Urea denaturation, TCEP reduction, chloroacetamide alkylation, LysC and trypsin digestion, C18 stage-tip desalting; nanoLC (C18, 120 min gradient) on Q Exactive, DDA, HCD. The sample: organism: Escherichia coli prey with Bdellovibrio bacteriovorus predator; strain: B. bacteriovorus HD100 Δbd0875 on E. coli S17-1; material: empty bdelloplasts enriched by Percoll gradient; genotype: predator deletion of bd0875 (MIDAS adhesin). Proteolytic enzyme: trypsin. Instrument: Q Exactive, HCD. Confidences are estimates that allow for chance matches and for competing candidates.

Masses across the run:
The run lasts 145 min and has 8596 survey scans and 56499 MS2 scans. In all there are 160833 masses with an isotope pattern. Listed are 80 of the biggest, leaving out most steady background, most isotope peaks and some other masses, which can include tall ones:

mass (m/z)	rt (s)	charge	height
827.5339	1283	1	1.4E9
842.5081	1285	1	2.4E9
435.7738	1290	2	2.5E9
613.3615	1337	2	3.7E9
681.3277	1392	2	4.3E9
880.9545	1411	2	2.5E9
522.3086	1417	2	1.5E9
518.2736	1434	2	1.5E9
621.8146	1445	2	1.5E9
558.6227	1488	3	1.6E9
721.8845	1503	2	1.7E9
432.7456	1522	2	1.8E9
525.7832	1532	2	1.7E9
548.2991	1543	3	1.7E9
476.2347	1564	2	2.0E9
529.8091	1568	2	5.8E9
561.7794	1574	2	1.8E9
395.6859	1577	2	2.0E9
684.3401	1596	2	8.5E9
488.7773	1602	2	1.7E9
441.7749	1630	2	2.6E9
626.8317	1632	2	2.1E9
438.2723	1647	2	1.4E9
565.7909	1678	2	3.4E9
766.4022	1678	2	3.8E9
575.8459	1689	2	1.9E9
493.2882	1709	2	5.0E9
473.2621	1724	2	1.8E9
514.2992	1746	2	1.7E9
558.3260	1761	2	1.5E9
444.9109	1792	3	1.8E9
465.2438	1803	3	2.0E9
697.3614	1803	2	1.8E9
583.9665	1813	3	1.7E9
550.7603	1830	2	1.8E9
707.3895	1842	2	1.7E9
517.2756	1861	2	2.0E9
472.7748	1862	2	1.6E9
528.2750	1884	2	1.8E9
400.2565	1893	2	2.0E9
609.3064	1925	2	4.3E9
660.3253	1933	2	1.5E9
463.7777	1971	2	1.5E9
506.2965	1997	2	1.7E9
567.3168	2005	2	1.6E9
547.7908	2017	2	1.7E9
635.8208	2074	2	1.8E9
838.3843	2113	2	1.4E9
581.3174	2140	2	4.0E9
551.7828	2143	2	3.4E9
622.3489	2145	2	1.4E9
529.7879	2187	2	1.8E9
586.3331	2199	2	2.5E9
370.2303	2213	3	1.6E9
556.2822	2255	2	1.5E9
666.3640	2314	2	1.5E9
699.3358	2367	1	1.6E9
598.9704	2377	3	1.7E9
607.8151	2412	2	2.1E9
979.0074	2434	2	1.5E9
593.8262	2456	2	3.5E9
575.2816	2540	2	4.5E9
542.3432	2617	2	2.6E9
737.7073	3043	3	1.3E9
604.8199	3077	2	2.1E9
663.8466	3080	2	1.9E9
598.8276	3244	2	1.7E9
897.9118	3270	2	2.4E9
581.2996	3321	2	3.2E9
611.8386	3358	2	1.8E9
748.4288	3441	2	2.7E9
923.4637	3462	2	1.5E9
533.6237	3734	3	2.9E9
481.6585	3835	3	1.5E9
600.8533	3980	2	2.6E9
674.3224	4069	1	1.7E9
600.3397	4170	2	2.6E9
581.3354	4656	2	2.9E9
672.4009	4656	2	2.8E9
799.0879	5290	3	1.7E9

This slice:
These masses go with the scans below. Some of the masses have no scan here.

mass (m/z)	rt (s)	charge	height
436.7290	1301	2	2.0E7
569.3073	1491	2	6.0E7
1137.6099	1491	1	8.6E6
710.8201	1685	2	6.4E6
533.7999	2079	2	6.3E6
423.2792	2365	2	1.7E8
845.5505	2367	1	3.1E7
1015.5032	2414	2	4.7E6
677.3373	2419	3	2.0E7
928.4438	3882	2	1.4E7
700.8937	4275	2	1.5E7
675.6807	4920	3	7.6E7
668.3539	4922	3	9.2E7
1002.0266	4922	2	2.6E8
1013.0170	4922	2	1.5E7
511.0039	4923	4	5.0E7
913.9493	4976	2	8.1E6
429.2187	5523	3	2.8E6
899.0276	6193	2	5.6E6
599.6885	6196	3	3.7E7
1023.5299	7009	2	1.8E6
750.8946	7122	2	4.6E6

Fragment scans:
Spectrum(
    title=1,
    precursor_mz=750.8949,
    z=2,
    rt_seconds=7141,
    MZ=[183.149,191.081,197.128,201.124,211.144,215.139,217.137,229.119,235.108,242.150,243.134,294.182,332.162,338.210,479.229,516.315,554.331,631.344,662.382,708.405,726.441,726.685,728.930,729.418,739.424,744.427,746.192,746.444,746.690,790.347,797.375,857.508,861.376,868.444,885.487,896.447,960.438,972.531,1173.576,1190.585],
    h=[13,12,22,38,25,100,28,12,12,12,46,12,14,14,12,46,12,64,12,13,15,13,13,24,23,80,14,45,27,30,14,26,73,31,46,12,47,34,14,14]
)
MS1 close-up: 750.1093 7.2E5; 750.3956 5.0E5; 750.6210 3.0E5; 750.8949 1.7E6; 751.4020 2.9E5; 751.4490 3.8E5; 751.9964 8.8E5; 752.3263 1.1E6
Proposed peptides:
1) EILMEPSFFLFK: 90%
Peak identities: 215.14 a2, 243.13 b2, 294.18 y2, 332.16 internal PSF, 338.21 b3-H2O, 479.23 internal PSFF, 554.33 y4, 868.44 y7-NH3, 885.49 y7

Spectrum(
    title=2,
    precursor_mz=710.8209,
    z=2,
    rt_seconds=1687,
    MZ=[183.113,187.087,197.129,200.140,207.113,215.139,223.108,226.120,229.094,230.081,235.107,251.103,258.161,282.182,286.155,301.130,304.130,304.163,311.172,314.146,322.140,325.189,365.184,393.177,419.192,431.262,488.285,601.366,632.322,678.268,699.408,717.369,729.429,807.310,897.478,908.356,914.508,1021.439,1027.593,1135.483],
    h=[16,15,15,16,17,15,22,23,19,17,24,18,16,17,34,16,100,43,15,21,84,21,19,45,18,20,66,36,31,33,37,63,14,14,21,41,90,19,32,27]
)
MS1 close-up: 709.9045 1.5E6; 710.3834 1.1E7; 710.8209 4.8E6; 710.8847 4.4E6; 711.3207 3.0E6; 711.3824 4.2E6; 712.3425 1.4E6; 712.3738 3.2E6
Proposed peptides:
1) VWNITEGSDDER: 99%
Peak identities: 258.16 a2, 286.16 b2, 304.16 y2, 419.19 y3, 678.27 y6, 807.31 y7, 908.36 y8, 1021.44 y9, 1135.48 y10

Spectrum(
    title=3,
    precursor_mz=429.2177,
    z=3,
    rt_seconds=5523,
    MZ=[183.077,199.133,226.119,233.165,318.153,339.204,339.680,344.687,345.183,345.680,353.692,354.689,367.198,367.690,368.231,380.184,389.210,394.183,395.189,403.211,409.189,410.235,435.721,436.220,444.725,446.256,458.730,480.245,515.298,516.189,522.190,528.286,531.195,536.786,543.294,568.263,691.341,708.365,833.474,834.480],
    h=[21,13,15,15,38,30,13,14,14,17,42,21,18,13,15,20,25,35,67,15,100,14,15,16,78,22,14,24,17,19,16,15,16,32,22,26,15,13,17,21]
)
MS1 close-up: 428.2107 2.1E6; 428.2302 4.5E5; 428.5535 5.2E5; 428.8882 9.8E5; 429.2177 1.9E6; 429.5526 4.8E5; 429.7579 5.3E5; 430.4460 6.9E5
Proposed peptides: unassigned

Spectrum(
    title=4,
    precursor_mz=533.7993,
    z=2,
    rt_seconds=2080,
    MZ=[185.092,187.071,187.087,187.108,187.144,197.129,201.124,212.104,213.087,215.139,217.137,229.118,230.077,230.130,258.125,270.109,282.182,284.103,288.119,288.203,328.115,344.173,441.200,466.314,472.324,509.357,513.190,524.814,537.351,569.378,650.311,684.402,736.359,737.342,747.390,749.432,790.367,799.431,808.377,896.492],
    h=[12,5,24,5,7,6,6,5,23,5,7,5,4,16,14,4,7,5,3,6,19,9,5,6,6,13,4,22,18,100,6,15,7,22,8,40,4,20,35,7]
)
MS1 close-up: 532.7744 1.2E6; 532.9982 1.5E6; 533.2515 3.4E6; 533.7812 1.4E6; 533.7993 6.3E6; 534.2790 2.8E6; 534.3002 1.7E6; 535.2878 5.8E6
Proposed peptides:
1) GLPDDPALIR: 99%
Peak identities: 282.18 internal PAL, 288.20 y2, 328.12 internal PDD, 441.20 internal LPDD, 472.32 y4, 569.38 y5, 684.40 y6, 799.43 y7, 896.49 y8

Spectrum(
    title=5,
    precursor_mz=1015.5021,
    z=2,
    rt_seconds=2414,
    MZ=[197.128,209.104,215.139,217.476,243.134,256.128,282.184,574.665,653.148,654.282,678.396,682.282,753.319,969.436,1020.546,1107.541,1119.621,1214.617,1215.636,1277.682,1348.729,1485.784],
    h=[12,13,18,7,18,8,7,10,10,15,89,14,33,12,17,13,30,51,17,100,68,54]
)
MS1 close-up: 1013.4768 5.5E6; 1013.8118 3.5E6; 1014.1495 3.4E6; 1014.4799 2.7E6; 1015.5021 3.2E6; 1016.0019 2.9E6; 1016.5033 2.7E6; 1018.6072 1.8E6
Proposed peptides:
1) GEGDSVHAGTVVQDGSVLFR: 90%
Peak identities: 209.10 internal HA, 654.28 a7, 678.40 y6, 682.28 b7, 753.32 b8, 1020.55 y9, 1119.62 y10, 1277.68 y12, 1348.73 y13, 1485.78 y14

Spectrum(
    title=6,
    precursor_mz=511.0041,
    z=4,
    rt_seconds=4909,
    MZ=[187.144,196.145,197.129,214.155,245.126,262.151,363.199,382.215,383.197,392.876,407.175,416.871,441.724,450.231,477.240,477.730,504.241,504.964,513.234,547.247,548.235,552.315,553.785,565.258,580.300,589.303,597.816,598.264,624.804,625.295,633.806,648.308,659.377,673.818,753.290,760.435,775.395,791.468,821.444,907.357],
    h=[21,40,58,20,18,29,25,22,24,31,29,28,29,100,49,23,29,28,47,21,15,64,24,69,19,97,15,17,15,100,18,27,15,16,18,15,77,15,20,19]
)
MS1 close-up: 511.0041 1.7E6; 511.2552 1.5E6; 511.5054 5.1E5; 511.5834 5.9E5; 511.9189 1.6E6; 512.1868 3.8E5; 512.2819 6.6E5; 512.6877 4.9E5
Proposed peptides:
1) QIASLGIYPAVDPLDSTSR and a calcium ion in place of two protons (+37.947 Da), position not fixed by the fragments: 40%
Peak identities: 214.16 a2, 245.13 y2-NH3, 262.15 y2, 363.20 y3, 383.20 b4-NH3, 450.23 y4, 547.25 y5-H2O, 548.24 y5-NH3, 552.32 b6-H2O, 565.26 y5, 598.26 y11++, 775.40 y7

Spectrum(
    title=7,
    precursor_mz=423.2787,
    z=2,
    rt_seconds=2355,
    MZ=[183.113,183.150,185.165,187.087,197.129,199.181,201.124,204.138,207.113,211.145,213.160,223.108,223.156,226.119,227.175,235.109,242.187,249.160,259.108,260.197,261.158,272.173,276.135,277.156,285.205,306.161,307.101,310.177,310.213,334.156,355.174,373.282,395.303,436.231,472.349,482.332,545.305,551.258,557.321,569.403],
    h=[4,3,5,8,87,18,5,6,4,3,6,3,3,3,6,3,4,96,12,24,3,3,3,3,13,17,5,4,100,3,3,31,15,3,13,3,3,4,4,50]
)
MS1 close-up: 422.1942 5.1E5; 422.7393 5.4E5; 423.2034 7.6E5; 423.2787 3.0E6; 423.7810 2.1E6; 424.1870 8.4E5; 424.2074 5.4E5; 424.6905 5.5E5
Proposed peptides:
1) YIPVLIK: 90%
Peak identities: 242.19 y2-H2O, 249.16 a2, 260.20 y2, 277.16 b2, 285.21 y5++, 310.21 internal IPV, 373.28 y3, 472.35 y4, 569.40 y5

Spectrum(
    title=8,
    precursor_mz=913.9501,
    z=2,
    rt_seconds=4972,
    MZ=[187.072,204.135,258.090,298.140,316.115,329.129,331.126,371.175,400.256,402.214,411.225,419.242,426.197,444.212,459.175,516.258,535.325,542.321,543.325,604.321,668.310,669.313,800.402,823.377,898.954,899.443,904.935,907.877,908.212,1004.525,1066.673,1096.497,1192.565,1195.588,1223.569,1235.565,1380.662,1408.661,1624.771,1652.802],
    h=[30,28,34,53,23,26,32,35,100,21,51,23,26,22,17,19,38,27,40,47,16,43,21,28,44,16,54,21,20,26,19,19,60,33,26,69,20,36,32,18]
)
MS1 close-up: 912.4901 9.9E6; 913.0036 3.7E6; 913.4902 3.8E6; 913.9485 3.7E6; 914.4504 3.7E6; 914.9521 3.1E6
Proposed peptides:
1) SSSSLLPELSAEANPFR, carrying a sodium ion in place of a proton (+21.982 Da) at an undetermined site: 40%
Peak identities: 331.13 b4-H2O, 402.21 y3-NH3, 419.24 y3, 444.21 b5-H2O, 516.26 y4-NH3, 604.32 y5, 823.38 b8, 904.94 precursor-H2O++, 1004.53 y9, 1195.59 a12, 1223.57 b12, 1235.57 y11-NH3, 1380.66 a14, 1408.66 b14, 1652.80 b16

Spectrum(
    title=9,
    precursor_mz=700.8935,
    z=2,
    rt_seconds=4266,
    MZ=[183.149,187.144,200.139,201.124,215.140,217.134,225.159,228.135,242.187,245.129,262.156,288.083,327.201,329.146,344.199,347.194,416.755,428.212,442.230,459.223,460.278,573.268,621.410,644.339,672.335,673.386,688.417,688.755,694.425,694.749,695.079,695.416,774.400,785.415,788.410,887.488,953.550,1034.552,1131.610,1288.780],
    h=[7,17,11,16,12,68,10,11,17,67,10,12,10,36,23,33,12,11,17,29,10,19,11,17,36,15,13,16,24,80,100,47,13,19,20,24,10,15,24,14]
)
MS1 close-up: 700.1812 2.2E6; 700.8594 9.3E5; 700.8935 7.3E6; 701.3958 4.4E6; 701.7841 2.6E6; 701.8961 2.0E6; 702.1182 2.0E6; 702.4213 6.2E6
Proposed peptides:
1) IGVPFVDGGVIKAE: 99%
Peak identities: 242.19 a3, 327.20 internal GGVI, 329.15 internal VDGG, 344.20 internal VPF, 347.19 y3, 459.22 internal PFVD, 460.28 y4, 573.27 internal PFVDGG, 644.34 y13++, 673.39 y7, 785.42 b8, 788.41 y8, 887.49 y9, 1034.55 y10, 1131.61 y11

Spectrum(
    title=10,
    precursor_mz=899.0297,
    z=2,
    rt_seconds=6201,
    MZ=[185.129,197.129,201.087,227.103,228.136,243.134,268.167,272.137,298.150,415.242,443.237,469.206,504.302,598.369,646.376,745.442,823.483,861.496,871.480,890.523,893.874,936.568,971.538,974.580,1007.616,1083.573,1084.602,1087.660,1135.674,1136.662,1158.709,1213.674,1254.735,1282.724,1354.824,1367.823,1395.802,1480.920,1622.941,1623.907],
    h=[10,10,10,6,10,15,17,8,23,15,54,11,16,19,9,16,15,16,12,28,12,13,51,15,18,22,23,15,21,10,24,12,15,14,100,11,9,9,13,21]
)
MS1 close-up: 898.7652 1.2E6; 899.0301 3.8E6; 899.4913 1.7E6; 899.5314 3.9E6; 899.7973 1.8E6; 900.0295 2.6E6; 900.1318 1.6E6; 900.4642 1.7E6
Proposed peptides:
1) GATGRPVALLAQFLLNR: 99%
Peak identities: 185.13 internal AL, 197.13 internal PV, 228.14 internal LN, 268.17 internal PVA, 272.14 y2-NH3, 415.24 a5, 443.24 b5, 504.30 b11++, 823.48 b9, 861.50 y7, 890.52 precursor-NH3++, 936.57 b10, 974.58 y8, 1007.62 b11, 1087.66 y9, 1135.67 b12, 1158.71 y10, 1254.74 a13, 1282.72 b13, 1354.82 y12, 1367.82 a14, 1395.80 b14, 1622.94 b16

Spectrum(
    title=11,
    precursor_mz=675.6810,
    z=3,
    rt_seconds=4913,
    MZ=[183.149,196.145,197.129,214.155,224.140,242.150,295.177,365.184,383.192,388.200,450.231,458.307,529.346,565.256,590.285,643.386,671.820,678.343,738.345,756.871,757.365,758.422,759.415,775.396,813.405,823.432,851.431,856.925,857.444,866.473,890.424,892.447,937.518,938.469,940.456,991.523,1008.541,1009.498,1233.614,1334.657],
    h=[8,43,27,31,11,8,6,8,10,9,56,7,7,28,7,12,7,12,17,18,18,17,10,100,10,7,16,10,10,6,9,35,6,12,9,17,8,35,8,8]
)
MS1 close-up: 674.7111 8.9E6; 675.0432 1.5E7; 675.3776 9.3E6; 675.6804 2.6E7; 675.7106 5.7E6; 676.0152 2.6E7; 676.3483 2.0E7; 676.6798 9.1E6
Proposed peptides:
1) QIASLGIYPAVDPLDSTSR and a sodium ion in place of a proton (+21.982 Da), position not fixed by the fragments: 90%
Peak identities: 214.16 a2, 224.14 b2-H2O, 242.15 b2, 295.18 b3-H2O, 383.19 b4-NH3, 388.20 y7++, 450.23 y4, 565.26 y5, 590.29 y11++, 671.82 y12++, 678.34 y6, 756.87 y14++, 775.40 y7, 813.41 y15++, 856.93 y16++, 892.45 y17++, 1233.61 b12-NH3

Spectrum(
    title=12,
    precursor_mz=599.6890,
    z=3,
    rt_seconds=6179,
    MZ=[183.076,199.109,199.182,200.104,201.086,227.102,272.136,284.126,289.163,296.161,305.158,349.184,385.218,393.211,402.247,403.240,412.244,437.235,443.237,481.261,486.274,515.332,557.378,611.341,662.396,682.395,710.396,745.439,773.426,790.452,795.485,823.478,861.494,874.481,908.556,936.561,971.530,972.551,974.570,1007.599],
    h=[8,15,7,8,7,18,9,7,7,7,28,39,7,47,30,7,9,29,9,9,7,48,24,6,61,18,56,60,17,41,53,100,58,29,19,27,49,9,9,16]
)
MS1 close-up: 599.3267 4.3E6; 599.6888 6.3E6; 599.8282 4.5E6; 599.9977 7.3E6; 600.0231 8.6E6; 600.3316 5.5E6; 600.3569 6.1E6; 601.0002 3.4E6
Same neutral mass as scan 10, at another charge and at about the same time. The peaks in common include scan 10's b5, b9, b10, b11, y7 and y8.
Proposed peptides:
1) GATGRPVALLAQFLLNR: 99%
Peak identities: 200.10 internal AQ, 272.14 y2-NH3, 289.16 y2, 385.22 y3-NH3, 402.25 y3, 403.24 b9-H2O++, 412.24 b9++, 443.24 b5, 515.33 y4, 662.40 y5, 682.40 a8, 710.40 b8, 773.43 y6-NH3, 790.45 y6, 795.49 a9, 823.48 b9, 861.49 y7, 936.56 b10, 974.57 y8, 1007.60 b11

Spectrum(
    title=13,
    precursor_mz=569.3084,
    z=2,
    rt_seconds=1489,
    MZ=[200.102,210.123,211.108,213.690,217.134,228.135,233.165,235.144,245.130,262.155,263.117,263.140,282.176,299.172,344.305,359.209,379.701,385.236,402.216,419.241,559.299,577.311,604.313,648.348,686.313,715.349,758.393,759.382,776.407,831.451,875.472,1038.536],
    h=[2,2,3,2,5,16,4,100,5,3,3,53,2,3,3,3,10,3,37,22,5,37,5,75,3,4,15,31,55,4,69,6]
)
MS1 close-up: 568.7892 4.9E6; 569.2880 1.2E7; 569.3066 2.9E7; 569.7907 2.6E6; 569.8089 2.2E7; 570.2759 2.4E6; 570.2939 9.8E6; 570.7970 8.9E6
Proposed peptides:
1) VYVQAGTPFR: 99%
Peak identities: 200.10 internal QA, 228.14 internal VQ, 235.14 a2, 245.13 b2-H2O, 263.14 b2, 299.17 internal VQA, 379.70 y7-H2O++, 402.22 y3-NH3, 419.24 y3, 559.30 y5-H2O, 577.31 y5, 648.35 y6, 758.39 y7-H2O, 759.38 y7-NH3, 776.41 y7, 875.47 y8, 1038.54 y9

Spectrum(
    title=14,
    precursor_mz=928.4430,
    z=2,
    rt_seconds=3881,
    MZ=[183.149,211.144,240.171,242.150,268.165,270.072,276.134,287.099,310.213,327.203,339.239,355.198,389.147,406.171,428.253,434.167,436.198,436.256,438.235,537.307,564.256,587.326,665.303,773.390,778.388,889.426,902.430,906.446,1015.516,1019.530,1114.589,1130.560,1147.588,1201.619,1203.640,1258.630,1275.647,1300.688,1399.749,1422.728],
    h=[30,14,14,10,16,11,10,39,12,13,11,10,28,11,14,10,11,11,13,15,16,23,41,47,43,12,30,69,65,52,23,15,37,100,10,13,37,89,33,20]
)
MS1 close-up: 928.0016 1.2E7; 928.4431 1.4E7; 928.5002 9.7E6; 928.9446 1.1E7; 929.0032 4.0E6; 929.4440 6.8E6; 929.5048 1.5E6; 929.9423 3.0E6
Proposed peptides:
1) GNDFFQQIQLTQC[Carbamidomethyl]TR: 99%
Peak identities: 270.07 b3-NH3, 287.10 b3, 406.17 a4, 434.17 b4, 436.20 y3, 564.26 y4, 665.30 y5, 778.39 y6, 889.43 y7-NH3, 906.45 y7, 1019.53 y8, 1130.56 y9-NH3, 1147.59 y9, 1258.63 y10-NH3, 1275.65 y10, 1422.73 y11

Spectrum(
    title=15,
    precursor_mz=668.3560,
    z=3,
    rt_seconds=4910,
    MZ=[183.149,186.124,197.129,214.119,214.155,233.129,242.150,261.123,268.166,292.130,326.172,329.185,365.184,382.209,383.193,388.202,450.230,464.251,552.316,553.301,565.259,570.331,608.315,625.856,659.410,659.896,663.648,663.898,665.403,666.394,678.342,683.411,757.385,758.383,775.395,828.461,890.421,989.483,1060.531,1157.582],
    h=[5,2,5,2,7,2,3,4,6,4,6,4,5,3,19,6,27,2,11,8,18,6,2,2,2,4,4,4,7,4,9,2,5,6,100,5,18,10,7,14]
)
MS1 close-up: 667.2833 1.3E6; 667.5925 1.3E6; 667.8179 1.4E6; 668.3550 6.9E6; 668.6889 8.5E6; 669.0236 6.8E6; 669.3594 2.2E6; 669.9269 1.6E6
Relative to scan 11, the neutral mass is about 21.97 Da lighter. Shared peaks include scan 11's b2, y4, y5, y6, y7 and y7++.
Proposed peptides:
1) QIASLGIYPAVDPLDSTSR: 99%
Peak identities: 214.16 a2, 233.13 internal YP-CO, 242.15 b2, 261.12 internal YP, 268.17 internal PAV, 326.17 internal DPL, 329.19 internal ASLG, 382.21 b4-H2O, 383.19 b4-NH3, 388.20 y7++, 450.23 y4, 552.32 b6-H2O, 553.30 b6-NH3, 565.26 y5, 570.33 b6, 665.40 b7-H2O, 678.34 y6, 683.41 b7, 757.39 y7-H2O, 775.40 y7, 828.46 b8-H2O, 890.42 y8, 989.48 y9, 1060.53 y10, 1157.58 y11

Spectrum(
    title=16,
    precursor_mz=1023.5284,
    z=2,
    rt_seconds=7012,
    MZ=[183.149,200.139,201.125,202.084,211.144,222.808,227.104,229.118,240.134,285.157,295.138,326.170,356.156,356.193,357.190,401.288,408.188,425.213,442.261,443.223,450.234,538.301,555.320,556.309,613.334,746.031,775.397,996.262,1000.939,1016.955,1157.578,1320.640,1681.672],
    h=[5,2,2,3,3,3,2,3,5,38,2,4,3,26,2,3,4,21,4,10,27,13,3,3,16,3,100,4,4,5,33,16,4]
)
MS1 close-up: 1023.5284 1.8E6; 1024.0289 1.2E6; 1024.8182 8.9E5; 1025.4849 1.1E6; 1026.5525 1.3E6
Relative to scan 15, the neutral mass is about 43.00 Da heavier. Shared peaks include scan 15's y4, y7 and y11. Moved by the same mass: scan 15's b6 to 613.33.
Proposed peptides:
1) [Carbamyl]-QIASLGIYPAVDPLDSTSR: 90%
Peak identities: 183.15 internal PL-CO, 201.13 internal SL, 211.14 internal PL, 229.12 internal LD, 285.16 b2, 326.17 internal DPL, 356.19 b3, 425.21 b4-H2O, 443.22 b4, 450.23 y4, 538.30 b5-H2O, 556.31 b5, 613.33 b6, 775.40 y7, 1157.58 y11, 1320.64 y12

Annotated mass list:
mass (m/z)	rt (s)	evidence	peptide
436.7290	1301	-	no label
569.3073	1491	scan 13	VYVQAGTPFR
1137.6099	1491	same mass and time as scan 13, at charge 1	VYVQAGTPFR
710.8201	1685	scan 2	VWNITEGSDDER
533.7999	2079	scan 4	GLPDDPALIR
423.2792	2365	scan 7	YIPVLIK
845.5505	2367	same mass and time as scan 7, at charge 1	YIPVLIK
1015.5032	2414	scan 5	GEGDSVHAGTVVQDGSVLFR
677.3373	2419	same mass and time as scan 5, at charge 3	GEGDSVHAGTVVQDGSVLFR
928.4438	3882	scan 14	GNDFFQQIQLTQC[Carbamidomethyl]TR
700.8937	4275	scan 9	IGVPFVDGGVIKAE
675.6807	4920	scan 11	QIASLGIYPAVDPLDSTSR with a sodium ion in place of a proton (+21.982 Da) (unlocalised)
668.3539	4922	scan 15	QIASLGIYPAVDPLDSTSR
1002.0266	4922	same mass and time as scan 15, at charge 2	QIASLGIYPAVDPLDSTSR
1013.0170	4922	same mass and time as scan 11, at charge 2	QIASLGIYPAVDPLDSTSR with a sodium ion in place of a proton (+21.982 Da) (unlocalised)
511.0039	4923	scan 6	QIASLGIYPAVDPLDSTSR and a calcium ion in place of two protons (+37.947 Da), position not fixed by the fragments (only a guess)
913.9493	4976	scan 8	SSSSLLPELSAEANPFR with a sodium ion in place of a proton (+21.982 Da); the site is not settled (only a guess)
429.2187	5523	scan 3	no label
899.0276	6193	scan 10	GATGRPVALLAQFLLNR
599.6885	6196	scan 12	GATGRPVALLAQFLLNR
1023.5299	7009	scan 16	[Carbamyl]-QIASLGIYPAVDPLDSTSR
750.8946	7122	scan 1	EILMEPSFFLFK